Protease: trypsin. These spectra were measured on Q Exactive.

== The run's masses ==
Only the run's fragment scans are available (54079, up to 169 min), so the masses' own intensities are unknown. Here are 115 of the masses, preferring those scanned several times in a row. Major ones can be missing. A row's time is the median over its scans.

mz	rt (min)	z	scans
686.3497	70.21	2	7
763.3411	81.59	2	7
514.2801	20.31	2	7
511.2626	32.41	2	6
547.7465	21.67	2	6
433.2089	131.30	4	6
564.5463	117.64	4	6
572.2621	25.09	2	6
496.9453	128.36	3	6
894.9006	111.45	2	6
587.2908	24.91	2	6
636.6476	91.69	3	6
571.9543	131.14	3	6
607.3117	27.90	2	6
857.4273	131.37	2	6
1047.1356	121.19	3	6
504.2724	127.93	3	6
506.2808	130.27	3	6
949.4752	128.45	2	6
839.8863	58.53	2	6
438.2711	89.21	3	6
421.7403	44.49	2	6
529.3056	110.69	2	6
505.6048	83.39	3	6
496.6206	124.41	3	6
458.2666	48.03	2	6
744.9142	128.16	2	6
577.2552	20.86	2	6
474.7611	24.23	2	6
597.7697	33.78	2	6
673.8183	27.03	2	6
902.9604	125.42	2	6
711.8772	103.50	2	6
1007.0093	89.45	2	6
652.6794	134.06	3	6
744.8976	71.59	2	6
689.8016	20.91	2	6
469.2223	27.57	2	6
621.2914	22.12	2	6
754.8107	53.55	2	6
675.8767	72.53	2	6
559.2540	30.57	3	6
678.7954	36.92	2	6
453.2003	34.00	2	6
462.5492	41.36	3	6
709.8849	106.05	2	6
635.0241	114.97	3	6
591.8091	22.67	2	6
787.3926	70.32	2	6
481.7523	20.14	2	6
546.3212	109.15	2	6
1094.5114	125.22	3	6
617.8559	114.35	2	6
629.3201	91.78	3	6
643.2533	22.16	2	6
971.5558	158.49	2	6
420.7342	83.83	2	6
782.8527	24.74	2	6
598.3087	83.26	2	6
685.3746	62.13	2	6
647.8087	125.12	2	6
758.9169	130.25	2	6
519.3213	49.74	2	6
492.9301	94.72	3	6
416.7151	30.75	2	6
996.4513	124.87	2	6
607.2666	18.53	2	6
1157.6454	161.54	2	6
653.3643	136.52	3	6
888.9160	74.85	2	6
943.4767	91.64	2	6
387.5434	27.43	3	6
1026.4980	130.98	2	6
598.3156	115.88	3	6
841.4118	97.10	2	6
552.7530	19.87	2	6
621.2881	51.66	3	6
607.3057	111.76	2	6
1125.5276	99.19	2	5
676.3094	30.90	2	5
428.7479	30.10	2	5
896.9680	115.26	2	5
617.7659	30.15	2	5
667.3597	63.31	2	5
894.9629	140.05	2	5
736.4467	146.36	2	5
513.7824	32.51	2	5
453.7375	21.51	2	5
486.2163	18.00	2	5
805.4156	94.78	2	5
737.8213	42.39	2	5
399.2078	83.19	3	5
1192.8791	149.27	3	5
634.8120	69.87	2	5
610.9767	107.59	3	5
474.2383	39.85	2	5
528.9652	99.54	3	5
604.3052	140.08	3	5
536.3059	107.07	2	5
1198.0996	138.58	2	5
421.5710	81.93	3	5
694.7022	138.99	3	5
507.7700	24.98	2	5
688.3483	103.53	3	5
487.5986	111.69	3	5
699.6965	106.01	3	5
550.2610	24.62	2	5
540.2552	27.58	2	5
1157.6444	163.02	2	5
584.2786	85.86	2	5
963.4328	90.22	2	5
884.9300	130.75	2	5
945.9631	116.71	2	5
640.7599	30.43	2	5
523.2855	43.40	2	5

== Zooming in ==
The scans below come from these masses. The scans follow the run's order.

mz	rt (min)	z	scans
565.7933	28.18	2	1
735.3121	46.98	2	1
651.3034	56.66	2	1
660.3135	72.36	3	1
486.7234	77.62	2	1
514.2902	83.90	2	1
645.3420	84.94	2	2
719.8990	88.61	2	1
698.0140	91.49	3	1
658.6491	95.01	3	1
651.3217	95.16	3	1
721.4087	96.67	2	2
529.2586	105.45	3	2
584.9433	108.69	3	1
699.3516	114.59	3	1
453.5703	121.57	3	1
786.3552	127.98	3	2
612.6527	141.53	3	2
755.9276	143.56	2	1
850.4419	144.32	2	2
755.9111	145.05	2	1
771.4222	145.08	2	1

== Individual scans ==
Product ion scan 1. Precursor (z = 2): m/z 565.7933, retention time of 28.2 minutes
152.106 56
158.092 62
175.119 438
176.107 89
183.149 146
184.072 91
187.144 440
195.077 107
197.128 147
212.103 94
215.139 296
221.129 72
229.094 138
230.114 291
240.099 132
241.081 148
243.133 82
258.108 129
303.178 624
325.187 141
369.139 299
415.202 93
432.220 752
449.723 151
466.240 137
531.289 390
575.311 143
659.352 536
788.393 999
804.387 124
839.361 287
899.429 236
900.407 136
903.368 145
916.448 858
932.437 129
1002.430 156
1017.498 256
Leading candidate: LTQEQVEQR (confidence 99%)
Fragment matches: 158.092 (y1-NH3) | 175.119 (y1) | 187.144 (a2) | 197.128 (b2-H2O) | 212.103 (internal TQ-H2O) | 215.139 (b2) | 230.114 (internal TQ) | 240.099 (internal QE-H2O) | 258.108 (internal QE) | 303.178 (y2) | 325.187 (b3-H2O) | 432.220 (y3) | 449.723 (y7-H2O(2+)) | 531.289 (y4) | 659.352 (y5) | 788.393 (y6) | 899.429 (y7-NH3) | 916.448 (y7) | 1017.498 (y8)

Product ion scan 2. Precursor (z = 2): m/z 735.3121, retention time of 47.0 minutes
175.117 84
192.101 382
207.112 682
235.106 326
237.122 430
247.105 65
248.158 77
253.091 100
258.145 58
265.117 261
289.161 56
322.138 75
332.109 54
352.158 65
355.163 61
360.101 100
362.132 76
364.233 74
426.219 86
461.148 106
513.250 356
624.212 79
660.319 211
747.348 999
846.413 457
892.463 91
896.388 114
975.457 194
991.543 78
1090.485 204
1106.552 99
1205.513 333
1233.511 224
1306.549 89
Leading candidate: YTDDEVSFSHNR (confidence 90%)
Fragment matches: 175.117 (y1) | 207.112 (internal SF-CO) | 235.106 (internal SF) | 237.122 (a2) | 247.105 (b2-H2O) | 265.117 (b2) | 289.161 (y2) | 322.138 (internal SFS) | 332.109 (internal TDD) | 360.101 (internal DDE) | 362.132 (b3-H2O) | 426.219 (y3) | 461.148 (internal TDDE) | 513.250 (y4) | 624.212 (b5) | 660.319 (y5) | 747.348 (y6) | 846.413 (y7) | 975.457 (y8) | 1090.485 (y9) | 1205.513 (y10) | 1306.549 (y11)

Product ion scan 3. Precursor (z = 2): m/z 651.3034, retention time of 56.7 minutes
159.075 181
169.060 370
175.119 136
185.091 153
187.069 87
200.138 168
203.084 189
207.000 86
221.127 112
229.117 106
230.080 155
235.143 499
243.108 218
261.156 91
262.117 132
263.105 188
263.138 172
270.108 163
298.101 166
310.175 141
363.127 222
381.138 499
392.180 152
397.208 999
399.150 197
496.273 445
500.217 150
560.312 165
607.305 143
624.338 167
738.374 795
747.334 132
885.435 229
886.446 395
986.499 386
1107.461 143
Leading candidate: EGETFNQVSYK (confidence 99%)
Fragment matches: 159.075 (a2) | 169.060 (b2-H2O) | 187.069 (b2) | 243.108 (internal NQ) | 262.117 (internal FN) | 298.101 (b3-H2O) | 310.175 (y2) | 397.208 (y3) | 399.150 (b4-H2O) | 496.273 (y4) | 607.305 (y5-NH3) | 624.338 (y5) | 738.374 (y6) | 885.435 (y7) | 986.499 (y8)

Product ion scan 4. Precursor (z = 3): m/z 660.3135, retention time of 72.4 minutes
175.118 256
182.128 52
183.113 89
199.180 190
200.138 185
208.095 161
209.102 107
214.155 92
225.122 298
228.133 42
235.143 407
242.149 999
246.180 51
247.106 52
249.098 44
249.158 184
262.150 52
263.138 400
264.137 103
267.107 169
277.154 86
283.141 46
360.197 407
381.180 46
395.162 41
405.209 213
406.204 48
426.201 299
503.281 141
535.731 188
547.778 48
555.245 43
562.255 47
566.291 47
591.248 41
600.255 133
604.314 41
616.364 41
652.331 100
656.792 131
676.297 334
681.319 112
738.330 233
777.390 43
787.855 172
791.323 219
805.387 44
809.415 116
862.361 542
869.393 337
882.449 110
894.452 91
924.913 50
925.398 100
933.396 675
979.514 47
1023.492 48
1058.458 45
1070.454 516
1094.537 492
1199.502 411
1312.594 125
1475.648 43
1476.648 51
Leading candidate: LQYVYIEHAADNSDANR (confidence 99%)
Fragment matches: 175.118 (y1) | 209.102 (internal HA) | 214.155 (a2) | 225.122 (b2-NH3) | 235.143 (internal YV-CO) | 242.149 (b2) | 249.098 (internal EH-H2O) | 249.158 (internal YI-CO) | 263.138 (internal YV) | 267.107 (internal EH) | 277.154 (internal YI) | 360.197 (y3) | 395.162 (internal HAAD) | 405.209 (b3) | 426.201 (internal YVY) | 535.731 (y10(2+)) | 562.255 (y5) | 591.248 (y11-H2O(2+)) | 600.255 (y11(2+)) | 656.792 (y12(2+)) | 676.297 (y6) | 738.330 (y13(2+)) | 787.855 (y14(2+)) | 791.323 (y7) | 862.361 (y8) | 869.393 (y15(2+)) | 924.913 (y16-NH3(2+)) | 933.396 (y9) | 1070.454 (y10) | 1199.502 (y11) | 1312.594 (y12) | 1475.648 (y13) | 1476.648 (y13 iso1)

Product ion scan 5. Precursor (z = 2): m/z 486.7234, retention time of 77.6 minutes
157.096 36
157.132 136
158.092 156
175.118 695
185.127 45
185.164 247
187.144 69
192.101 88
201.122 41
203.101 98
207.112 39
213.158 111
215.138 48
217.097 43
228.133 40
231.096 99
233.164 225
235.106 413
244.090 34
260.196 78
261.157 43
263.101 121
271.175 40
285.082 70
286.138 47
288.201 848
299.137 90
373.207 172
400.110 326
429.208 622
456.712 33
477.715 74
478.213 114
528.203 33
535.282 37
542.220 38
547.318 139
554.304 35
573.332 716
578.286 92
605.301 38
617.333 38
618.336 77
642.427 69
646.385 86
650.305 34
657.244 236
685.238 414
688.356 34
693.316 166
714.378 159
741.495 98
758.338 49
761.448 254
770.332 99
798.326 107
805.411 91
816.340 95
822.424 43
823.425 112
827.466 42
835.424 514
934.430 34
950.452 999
Leading candidate: DFDGVELR with a sodium ion in place of a proton (+21.982 Da); the site is not settled (confidence 90%)
Fragment matches: 158.092 (y1-NH3) | 175.118 (y1) | 271.175 (y2-NH3) | 285.082 (b2) | 286.138 (internal GVE) | 288.201 (y2) | 400.110 (b3) | 477.715 (precursor-H2O(2+)) | 478.213 (precursor-NH3(2+)) | 573.332 (y5) | 657.244 (a6) | 685.238 (b6) | 688.356 (y6) | 770.332 (a7) | 798.326 (b7) | 835.424 (y7)

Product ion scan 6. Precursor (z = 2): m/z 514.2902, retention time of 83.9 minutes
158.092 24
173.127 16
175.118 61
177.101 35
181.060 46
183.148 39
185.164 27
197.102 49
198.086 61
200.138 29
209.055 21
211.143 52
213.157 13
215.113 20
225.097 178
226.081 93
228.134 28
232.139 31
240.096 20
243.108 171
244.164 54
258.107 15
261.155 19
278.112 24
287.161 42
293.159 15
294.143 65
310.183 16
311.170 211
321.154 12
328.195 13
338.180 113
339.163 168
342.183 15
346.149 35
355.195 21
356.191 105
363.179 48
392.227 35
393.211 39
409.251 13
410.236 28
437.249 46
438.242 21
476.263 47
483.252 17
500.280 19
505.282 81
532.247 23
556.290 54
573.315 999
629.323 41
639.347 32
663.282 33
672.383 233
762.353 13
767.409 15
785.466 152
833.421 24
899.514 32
Leading candidate: QNIVPLMGR (confidence 99%)
Fragment matches: 158.092 (y1-NH3) | 175.118 (y1) | 183.148 (internal PL-CO) | 185.164 (internal IV-CO) | 200.138 (internal NI-CO) | 211.143 (internal PL) | 213.157 (internal IV) | 215.113 (a2) | 225.097 (b2-H2O) | 226.081 (b2-NH3) | 228.134 (internal NI) | 232.139 (y2) | 243.108 (b2) | 287.161 (y5(2+)) | 328.195 (a3) | 338.180 (b3-H2O) | 339.163 (b3-NH3) | 342.183 (internal PLM) | 346.149 (y3-NH3) | 356.191 (b3) | 363.179 (y3) | 437.249 (b4-H2O) | 476.263 (y4) | 505.282 (precursor-H2O(2+)) | 556.290 (y5-NH3) | 573.315 (y5) | 672.383 (y6) | 785.466 (y7) | 899.514 (y8)

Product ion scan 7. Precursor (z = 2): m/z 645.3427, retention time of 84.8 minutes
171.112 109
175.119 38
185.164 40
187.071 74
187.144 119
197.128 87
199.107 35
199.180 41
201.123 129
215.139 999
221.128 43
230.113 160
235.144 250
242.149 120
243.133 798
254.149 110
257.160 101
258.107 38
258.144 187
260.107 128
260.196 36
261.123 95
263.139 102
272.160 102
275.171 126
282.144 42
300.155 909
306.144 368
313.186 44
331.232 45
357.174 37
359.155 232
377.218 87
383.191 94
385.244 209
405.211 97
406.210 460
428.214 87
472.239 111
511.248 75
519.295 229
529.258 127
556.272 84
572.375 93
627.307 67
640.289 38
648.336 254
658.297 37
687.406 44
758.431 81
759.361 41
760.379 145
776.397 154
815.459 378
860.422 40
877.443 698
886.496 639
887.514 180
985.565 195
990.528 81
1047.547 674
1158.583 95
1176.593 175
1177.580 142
Leading candidate: IEGITQEIMQK (confidence 99%)
Fragment matches: 171.112 (internal GI) | 187.071 (internal EG) | 215.139 (a2) | 230.113 (internal TQ) | 243.133 (b2) | 257.160 (y2-H2O) | 258.107 (internal QE) | 258.144 (y2-NH3) | 260.107 (internal MQ) | 272.160 (a3) | 275.171 (y2) | 282.144 (b3-H2O) | 300.155 (b3) | 359.155 (internal TQE) | 406.210 (y3) | 472.239 (internal ITQE) | 519.295 (y4) | 648.336 (y5) | 776.397 (y6) | 860.422 (y7-NH3) | 877.443 (y7) | 990.528 (y8) | 1047.547 (y9) | 1158.583 (y10-H2O) | 1176.593 (y10)

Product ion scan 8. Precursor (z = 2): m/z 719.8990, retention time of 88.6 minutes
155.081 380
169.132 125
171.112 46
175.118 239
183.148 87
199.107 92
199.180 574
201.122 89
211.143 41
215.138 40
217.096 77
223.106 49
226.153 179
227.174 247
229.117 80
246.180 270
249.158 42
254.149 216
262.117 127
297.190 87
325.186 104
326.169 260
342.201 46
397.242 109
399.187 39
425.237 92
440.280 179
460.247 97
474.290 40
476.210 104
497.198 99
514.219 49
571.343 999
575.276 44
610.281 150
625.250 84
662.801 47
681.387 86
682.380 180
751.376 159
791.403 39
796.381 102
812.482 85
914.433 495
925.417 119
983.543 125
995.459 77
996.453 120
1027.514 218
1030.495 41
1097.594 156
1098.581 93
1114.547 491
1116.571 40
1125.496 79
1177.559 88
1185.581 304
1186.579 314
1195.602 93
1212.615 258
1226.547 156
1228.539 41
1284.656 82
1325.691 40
Leading candidate: ILDNGNLQPLDVK (confidence 99%)
Fragment matches: 199.180 (a2) | 227.174 (b2) | 246.180 (y2) | 326.169 (internal PLD) | 342.201 (b3) | 425.237 (internal PLDV) | 474.290 (y4) | 571.343 (y5) | 610.281 (b6-NH3) | 681.387 (y6-H2O) | 682.380 (y6-NH3) | 812.482 (y7) | 983.543 (y9) | 1097.594 (y10) | 1212.615 (y11) | 1325.691 (y12)

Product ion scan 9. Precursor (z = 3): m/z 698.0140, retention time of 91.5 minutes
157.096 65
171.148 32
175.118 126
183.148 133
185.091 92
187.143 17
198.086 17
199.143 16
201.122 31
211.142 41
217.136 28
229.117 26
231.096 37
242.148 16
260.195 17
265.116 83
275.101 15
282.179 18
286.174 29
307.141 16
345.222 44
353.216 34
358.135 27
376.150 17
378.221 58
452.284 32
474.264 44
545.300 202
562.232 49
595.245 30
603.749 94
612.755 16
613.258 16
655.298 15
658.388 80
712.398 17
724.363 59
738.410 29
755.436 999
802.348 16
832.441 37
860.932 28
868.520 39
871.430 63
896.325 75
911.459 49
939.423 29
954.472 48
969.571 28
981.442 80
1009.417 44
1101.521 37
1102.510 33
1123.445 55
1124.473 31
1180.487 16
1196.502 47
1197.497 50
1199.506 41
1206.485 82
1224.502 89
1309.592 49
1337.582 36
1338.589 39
Leading candidate: SPSTGNSQDLNTIPIAAVER + a sodium ion in place of a proton (+21.982 Da) (site open) (confidence 90%)
Fragment matches: 157.096 (a2) | 175.118 (y1) | 183.148 (internal IP-CO) | 185.091 (b2) | 201.122 (internal VE-CO) | 211.142 (internal IP) | 229.117 (internal VE) | 242.148 (internal AAV) | 282.179 (internal PIA) | 353.216 (internal PIAA) | 378.221 (y7(2+)) | 452.284 (internal PIAAV) | 474.264 (y4) | 545.300 (y5) | 613.258 (b7-H2O) | 658.388 (y6) | 738.410 (y7-NH3) | 755.436 (y7) | 868.520 (y8) | 896.325 (b9) | 954.472 (y18(2+)) | 969.571 (y9) | 1009.417 (b10) | 1123.445 (b11) | 1196.502 (a12) | 1197.497 (a12 iso1) | 1206.485 (b12-H2O) | 1224.502 (b12) | 1309.592 (a13) | 1337.582 (b13) | 1338.589 (b13 iso1)

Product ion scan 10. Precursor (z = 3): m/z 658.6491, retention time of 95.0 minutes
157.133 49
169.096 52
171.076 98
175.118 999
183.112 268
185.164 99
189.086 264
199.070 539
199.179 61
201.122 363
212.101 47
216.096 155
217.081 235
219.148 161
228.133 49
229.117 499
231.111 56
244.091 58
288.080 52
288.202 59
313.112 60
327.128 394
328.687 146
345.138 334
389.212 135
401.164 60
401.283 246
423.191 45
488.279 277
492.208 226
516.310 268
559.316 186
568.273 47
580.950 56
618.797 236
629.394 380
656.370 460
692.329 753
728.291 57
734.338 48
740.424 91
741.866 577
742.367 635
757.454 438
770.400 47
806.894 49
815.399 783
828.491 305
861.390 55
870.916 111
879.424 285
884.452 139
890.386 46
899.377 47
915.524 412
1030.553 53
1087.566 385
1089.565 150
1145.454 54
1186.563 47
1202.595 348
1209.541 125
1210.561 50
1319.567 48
Leading candidate: no reliable match

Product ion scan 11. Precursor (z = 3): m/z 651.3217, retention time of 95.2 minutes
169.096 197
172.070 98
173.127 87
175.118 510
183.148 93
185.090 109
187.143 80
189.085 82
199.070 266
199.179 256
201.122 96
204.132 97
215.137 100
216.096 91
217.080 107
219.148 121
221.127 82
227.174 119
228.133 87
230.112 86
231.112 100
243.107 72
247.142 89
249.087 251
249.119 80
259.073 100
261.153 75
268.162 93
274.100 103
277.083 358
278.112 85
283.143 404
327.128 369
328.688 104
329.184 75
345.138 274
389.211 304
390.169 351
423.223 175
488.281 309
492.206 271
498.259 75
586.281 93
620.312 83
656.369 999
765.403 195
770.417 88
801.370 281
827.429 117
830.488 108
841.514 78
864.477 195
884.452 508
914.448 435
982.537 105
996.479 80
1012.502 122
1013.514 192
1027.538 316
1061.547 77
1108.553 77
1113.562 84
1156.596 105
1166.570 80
Leading candidate: DTQFVFTTQGGNPAVVDR (confidence 99%)
Fragment matches: 175.118 (y1) | 189.085 (a2) | 199.070 (b2-H2O) | 217.080 (b2) | 243.107 (internal QGG) | 268.162 (internal PAV) | 327.128 (b3-H2O) | 328.688 (y6(2+)) | 345.138 (b3) | 389.211 (y3) | 488.281 (y4) | 492.206 (b4) | 656.369 (y6) | 770.417 (y7) | 827.429 (y8) | 884.452 (y9) | 1012.502 (y10) | 1113.562 (y11)

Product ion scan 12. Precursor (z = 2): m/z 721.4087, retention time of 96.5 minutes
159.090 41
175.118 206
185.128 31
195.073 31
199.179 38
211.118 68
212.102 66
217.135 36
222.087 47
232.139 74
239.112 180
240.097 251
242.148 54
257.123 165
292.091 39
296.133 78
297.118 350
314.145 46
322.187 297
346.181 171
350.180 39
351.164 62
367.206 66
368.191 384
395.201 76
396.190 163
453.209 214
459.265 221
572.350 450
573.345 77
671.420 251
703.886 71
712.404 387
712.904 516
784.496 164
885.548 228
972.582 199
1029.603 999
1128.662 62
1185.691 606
Leading candidate: QQGVGSTLVLLNGR (confidence 99%)
Fragment matches: 175.118 (y1) | 232.139 (y2) | 239.112 (b2-H2O) | 240.097 (b2-NH3) | 257.123 (b2) | 296.133 (b3-H2O) | 297.118 (b3-NH3) | 314.145 (b3) | 346.181 (y3) | 395.201 (b4-H2O) | 396.190 (b4-NH3) | 453.209 (b5-NH3) | 459.265 (y4) | 572.350 (y5) | 671.420 (y6) | 712.404 (precursor-H2O(2+)) | 712.904 (precursor-H2O(2+) iso1) | 784.496 (y7) | 885.548 (y8) | 972.582 (y9) | 1029.603 (y10) | 1128.662 (y11) | 1185.691 (y12)

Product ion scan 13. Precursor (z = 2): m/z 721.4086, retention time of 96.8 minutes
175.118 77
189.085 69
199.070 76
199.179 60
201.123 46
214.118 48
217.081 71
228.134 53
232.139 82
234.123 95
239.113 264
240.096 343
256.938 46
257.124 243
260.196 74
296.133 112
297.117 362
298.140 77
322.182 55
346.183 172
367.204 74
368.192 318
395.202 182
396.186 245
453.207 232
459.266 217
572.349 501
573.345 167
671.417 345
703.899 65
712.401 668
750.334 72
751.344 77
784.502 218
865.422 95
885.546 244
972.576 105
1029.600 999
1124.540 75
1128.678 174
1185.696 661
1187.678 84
The same precursor as scan 12 and at about the same time. The peaks in common include that scan's y5, y6, y7, y8, y9, y10, y11 and y12.
Leading candidate: QQGVGSTLVLLNGR (confidence 99%)
Fragment matches: 175.118 (y1) | 189.085 (internal ST) | 214.118 (internal GVG) | 228.134 (internal LN) | 232.139 (y2) | 239.113 (b2-H2O) | 240.096 (b2-NH3) | 257.124 (b2) | 296.133 (b3-H2O) | 297.117 (b3-NH3) | 346.183 (y3) | 395.202 (b4-H2O) | 396.186 (b4-NH3) | 453.207 (b5-NH3) | 459.266 (y4) | 572.349 (y5) | 671.417 (y6) | 712.401 (precursor-H2O(2+)) | 784.502 (y7) | 885.546 (y8) | 972.576 (y9) | 1029.600 (y10) | 1128.678 (y11) | 1185.696 (y12)

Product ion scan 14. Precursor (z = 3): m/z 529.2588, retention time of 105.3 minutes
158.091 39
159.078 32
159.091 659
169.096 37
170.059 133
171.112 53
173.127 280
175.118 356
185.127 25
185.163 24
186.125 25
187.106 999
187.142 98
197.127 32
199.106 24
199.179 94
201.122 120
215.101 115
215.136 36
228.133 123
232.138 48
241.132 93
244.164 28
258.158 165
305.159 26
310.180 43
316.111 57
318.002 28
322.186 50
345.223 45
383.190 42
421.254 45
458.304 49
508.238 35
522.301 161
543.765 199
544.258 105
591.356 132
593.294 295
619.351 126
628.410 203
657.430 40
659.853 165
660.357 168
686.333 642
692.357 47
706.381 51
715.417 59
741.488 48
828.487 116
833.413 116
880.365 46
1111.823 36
Leading candidate: DVWVATGESPTVFR with a sodium ion in place of a proton (+21.982 Da); the site is not settled (confidence 90%)
Fragment matches: 158.091 (y1-NH3) | 159.091 (imm W) | 171.112 (internal VA) | 173.127 (internal TV-CO) | 175.118 (y1) | 187.106 (a2) | 199.106 (internal PT) | 201.122 (internal TV) | 215.101 (b2) | 305.159 (y2-NH3) | 310.180 (y5(2+)) | 322.186 (y2) | 421.254 (y3) | 508.238 (y9(2+)) | 522.301 (y4) | 543.765 (y10(2+)) | 593.294 (y11(2+)) | 619.351 (y5) | 686.333 (y12(2+)) | 706.381 (y6)

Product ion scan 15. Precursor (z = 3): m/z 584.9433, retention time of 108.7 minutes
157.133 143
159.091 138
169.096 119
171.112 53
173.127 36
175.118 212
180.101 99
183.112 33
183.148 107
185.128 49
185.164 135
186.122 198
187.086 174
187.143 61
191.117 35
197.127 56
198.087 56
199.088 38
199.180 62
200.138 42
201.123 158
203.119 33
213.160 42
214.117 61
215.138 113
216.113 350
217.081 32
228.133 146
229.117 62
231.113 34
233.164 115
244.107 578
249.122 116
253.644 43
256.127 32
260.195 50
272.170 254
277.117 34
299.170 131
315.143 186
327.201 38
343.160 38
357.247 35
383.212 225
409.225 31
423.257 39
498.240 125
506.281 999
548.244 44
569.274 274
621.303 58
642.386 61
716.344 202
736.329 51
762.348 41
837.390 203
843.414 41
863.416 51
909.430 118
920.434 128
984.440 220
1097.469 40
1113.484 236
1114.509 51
Leading candidate: APLSDNSFGFFADAHR via the M+1 peak (confidence 99%)
Fragment matches: 169.096 (b2) | 175.118 (y1) | 383.212 (y3) | 498.240 (y4) | 569.274 (y5) | 716.344 (y6) | 863.416 (y7) | 920.434 (y8)

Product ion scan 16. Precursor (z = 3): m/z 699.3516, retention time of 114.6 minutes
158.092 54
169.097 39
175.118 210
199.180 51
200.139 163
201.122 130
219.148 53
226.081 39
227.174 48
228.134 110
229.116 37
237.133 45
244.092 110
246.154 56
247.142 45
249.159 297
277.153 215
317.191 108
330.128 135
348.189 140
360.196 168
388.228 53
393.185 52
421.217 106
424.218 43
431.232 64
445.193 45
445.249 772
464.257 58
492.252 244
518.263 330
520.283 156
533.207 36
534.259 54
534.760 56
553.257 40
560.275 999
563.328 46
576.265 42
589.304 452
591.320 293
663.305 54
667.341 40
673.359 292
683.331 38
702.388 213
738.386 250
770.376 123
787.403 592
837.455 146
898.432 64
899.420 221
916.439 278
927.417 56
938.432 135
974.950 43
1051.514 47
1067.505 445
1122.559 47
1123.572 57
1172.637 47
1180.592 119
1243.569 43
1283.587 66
Leading candidate: APSHVVFVDDLENLDGAAAR (confidence 99%)
Fragment matches: 158.092 (y1-NH3) | 169.097 (b2) | 175.118 (y1) | 201.122 (internal DL-CO) | 219.148 (internal VF-CO) | 226.081 (internal EN-H2O) | 228.134 (a3) | 229.116 (internal DL) | 237.133 (internal HV) | 244.092 (internal EN) | 246.154 (y2) | 247.142 (internal VF) | 317.191 (y3) | 330.128 (internal VDD) | 388.228 (y4) | 393.185 (b4) | 421.217 (internal PSHV) | 445.249 (y5) | 464.257 (a5) | 492.252 (b5) | 520.283 (internal PSHVV) | 534.259 (b10(2+)) | 534.760 (b10(2+) iso1) | 560.275 (y6) | 563.328 (a6) | 591.320 (b6) | 673.359 (y7) | 738.386 (b7) | 770.376 (y8-NH3) | 787.403 (y8) | 837.455 (b8) | 898.432 (y9-H2O) | 899.420 (y9-NH3) | 916.439 (y9) | 1067.505 (b10) | 1180.592 (b11)

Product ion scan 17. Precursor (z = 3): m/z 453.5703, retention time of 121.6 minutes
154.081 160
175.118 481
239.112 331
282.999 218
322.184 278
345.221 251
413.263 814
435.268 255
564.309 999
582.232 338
Leading candidate: THPDMLVELFR via the M+1 peak (confidence 99%)
Fragment matches: 175.118 (y1) | 239.112 (b2) | 322.184 (y2) | 435.268 (y3) | 564.309 (y4) | 582.232 (b5)

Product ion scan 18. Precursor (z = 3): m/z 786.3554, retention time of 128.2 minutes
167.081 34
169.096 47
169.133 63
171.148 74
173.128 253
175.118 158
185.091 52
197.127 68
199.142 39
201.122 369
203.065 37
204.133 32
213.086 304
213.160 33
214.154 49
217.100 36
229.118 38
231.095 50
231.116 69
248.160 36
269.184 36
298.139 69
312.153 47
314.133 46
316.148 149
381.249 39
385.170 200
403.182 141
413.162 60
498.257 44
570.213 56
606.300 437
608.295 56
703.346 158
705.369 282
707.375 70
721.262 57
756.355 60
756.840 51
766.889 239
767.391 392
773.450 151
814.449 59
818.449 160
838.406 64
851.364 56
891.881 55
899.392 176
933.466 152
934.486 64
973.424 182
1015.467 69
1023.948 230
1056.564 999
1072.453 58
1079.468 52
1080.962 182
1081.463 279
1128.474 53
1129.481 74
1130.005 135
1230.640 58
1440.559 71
Leading candidate: VPDTFGNDVC[Carbamidomethyl]PAEDIVGTLC[Carbamidomethyl]R + a sodium ion in place of a proton (+21.982 Da) (site open) (confidence 90%)
Fragment matches: 169.133 (a2) | 175.118 (y1) | 197.127 (b2) | 312.153 (b3) | 314.133 (internal PDT) | 606.300 (y5) | 705.369 (y6) | 756.355 (y13(2+)) | 818.449 (y7) | 899.392 (y16(2+)) | 933.466 (y8) | 1072.453 (y19-NH3(2+)) | 1080.962 (y19(2+)) | 1081.463 (y19(2+) iso1) | 1129.481 (y20(2+))

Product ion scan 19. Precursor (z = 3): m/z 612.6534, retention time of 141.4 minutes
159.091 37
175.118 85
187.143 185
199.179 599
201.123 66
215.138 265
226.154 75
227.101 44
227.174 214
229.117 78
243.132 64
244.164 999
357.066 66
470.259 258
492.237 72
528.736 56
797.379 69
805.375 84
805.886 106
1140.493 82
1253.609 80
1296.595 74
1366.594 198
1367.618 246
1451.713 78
Leading candidate: ILELADALDNYIPEPK, carrying a sodium ion in place of a proton (+21.982 Da) at an undetermined site (confidence 40%)
Fragment matches: 199.179 (a2) | 201.123 (internal LD-CO) | 215.138 (internal LE-CO) | 226.154 (y2-H2O) | 227.101 (internal PE) | 227.174 (b2) | 229.117 (internal LD) | 243.132 (internal LE) | 244.164 (y2) | 470.259 (y4) | 805.375 (y14(2+)) | 1253.609 (b11) | 1296.595 (y11) | 1367.618 (y12)

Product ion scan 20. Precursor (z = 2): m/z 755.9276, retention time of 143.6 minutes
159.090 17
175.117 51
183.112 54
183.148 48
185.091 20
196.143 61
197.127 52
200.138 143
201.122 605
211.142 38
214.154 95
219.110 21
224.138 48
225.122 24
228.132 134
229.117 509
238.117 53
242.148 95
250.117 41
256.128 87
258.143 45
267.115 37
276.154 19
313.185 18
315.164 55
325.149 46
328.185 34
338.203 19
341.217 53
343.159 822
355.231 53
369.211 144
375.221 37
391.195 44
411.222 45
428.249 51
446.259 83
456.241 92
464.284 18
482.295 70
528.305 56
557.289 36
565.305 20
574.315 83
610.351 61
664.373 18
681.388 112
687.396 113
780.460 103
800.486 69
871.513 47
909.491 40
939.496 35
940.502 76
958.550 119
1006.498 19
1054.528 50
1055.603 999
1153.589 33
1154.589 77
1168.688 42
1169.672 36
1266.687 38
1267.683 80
Leading candidate: DLNLPSALLQAVEK (confidence 99%)
Fragment matches: 183.148 (internal LP-CO) | 185.091 (internal PS) | 200.138 (internal LN-CO) | 201.122 (a2) | 211.142 (internal LP) | 214.154 (internal LQ-CO) | 228.132 (internal LN) | 229.117 (b2) | 238.117 (internal PSA-H2O) | 242.148 (internal LQ) | 256.128 (internal PSA) | 258.143 (y2-H2O) | 276.154 (y2) | 313.185 (internal LQA) | 315.164 (a3) | 325.149 (b3-H2O) | 341.217 (internal LNL) | 343.159 (b3) | 355.231 (internal LLQ) | 369.211 (internal LPSA) | 375.221 (y3) | 428.249 (y4-H2O) | 446.259 (y4) | 456.241 (b4) | 482.295 (internal PSALL) | 528.305 (y10(2+)) | 557.289 (y5-NH3) | 574.315 (y5) | 610.351 (internal PSALLQ) | 687.396 (y6) | 800.486 (y7) | 871.513 (y8) | 958.550 (y9) | 1055.603 (y10) | 1168.688 (y11)

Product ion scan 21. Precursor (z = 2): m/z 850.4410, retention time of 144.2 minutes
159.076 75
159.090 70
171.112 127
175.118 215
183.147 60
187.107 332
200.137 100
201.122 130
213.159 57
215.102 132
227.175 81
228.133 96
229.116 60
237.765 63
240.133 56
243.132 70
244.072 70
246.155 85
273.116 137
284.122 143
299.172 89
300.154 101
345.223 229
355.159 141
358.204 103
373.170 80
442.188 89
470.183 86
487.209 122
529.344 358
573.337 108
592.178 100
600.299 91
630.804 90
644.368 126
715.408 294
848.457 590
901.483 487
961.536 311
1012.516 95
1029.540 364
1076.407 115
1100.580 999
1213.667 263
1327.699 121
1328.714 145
Leading candidate: DVSANIAQWADAIVAR (confidence 99%)
Fragment matches: 159.076 (internal SA) | 159.090 (imm W) | 171.112 (internal VA) | 175.118 (y1) | 187.107 (a2) | 200.137 (internal NI-CO) | 213.159 (internal IV) | 215.102 (b2) | 228.133 (internal NI) | 246.155 (y2) | 273.116 (internal SAN) | 284.122 (b3-H2O) | 299.172 (internal ANI) | 300.154 (internal DAI) | 345.223 (y3) | 355.159 (b4-H2O) | 373.170 (b4) | 470.183 (b5-NH3) | 487.209 (b5) | 529.344 (y5) | 600.299 (b6) | 644.368 (y6) | 715.408 (y7) | 901.483 (y8) | 1012.516 (y9-NH3) | 1029.540 (y9) | 1100.580 (y10) | 1213.667 (y11) | 1327.699 (y12)

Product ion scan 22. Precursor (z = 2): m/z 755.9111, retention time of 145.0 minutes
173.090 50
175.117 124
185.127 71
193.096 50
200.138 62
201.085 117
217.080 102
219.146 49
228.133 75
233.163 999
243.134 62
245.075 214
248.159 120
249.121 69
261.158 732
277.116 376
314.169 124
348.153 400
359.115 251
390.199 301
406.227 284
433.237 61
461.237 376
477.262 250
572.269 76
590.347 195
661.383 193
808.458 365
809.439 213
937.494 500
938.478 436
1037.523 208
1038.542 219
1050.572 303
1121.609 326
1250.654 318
Leading candidate: IFEALEFALASATK (confidence 99%)
Fragment matches: 173.090 (internal AT) | 185.127 (internal AL) | 201.085 (internal EA) | 233.163 (a2) | 243.134 (internal LE) | 248.159 (y2) | 249.121 (internal FE-CO) | 261.158 (b2) | 277.116 (internal FE) | 314.169 (internal EAL) | 348.153 (internal FEA) | 390.199 (b3) | 406.227 (y4) | 461.237 (b4) | 477.262 (y5) | 590.347 (y6) | 661.383 (y7) | 808.458 (y8) | 937.494 (y9) | 1050.572 (y10) | 1121.609 (y11) | 1250.654 (y12)

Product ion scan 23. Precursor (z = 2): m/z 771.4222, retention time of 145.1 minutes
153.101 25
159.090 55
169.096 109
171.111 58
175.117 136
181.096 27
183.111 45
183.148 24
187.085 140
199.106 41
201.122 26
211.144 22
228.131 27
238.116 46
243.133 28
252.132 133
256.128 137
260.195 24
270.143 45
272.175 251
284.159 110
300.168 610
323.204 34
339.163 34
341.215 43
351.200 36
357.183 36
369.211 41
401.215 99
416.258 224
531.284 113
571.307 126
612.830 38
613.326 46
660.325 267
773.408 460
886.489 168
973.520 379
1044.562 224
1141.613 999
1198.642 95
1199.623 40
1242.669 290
Leading candidate: LWTPASIIEDAVAR (confidence 99%)
Fragment matches: 159.090 (imm W) | 169.096 (internal PA) | 171.111 (internal AV) | 175.117 (y1) | 181.096 (internal TP-H2O) | 183.111 (internal SI-H2O) | 199.106 (internal TP) | 201.122 (internal SI) | 238.116 (internal PAS-H2O) | 243.133 (internal IE) | 252.132 (internal TPA-H2O) | 256.128 (internal PAS) | 270.143 (internal TPA) | 272.175 (a2) | 300.168 (b2) | 369.211 (internal PASI) | 401.215 (b3) | 416.258 (y4) | 531.284 (y5) | 571.307 (y11(2+)) | 612.830 (y12-H2O(2+)) | 613.326 (y12-H2O(2+) iso1) | 660.325 (y6) | 773.408 (y7) | 886.489 (y8) | 973.520 (y9) | 1044.562 (y10) | 1141.613 (y11) | 1242.669 (y12)

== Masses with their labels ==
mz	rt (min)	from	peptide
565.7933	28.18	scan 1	LTQEQVEQR
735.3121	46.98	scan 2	YTDDEVSFSHNR
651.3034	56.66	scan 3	EGETFNQVSYK
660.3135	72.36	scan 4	LQYVYIEHAADNSDANR
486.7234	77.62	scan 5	DFDGVELR with a sodium ion in place of a proton (+21.982 Da) (unlocalised)
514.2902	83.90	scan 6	QNIVPLMGR
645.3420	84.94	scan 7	IEGITQEIMQK
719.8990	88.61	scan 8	ILDNGNLQPLDVK
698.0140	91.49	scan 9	SPSTGNSQDLNTIPIAAVER plus a sodium ion in place of a proton (+21.982 Da), site not determined
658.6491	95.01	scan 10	not assigned
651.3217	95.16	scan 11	DTQFVFTTQGGNPAVVDR
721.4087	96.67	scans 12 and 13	QQGVGSTLVLLNGR
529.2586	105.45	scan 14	DVWVATGESPTVFR with a sodium ion in place of a proton (+21.982 Da) (unlocalised)
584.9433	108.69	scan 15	APLSDNSFGFFADAHR via the M+1 peak
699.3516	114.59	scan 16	APSHVVFVDDLENLDGAAAR
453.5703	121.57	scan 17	THPDMLVELFR via the M+1 peak
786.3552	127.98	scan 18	VPDTFGNDVC[Carbamidomethyl]PAEDIVGTLC[Carbamidomethyl]R with a sodium ion in place of a proton (+21.982 Da); the site is not settled
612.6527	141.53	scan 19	ILELADALDNYIPEPK + a sodium ion in place of a proton (+21.982 Da) (site open) (only a guess)
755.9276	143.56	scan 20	DLNLPSALLQAVEK
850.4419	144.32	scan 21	DVSANIAQWADAIVAR
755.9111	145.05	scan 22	IFEALEFALASATK
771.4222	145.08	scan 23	LWTPASIIEDAVAR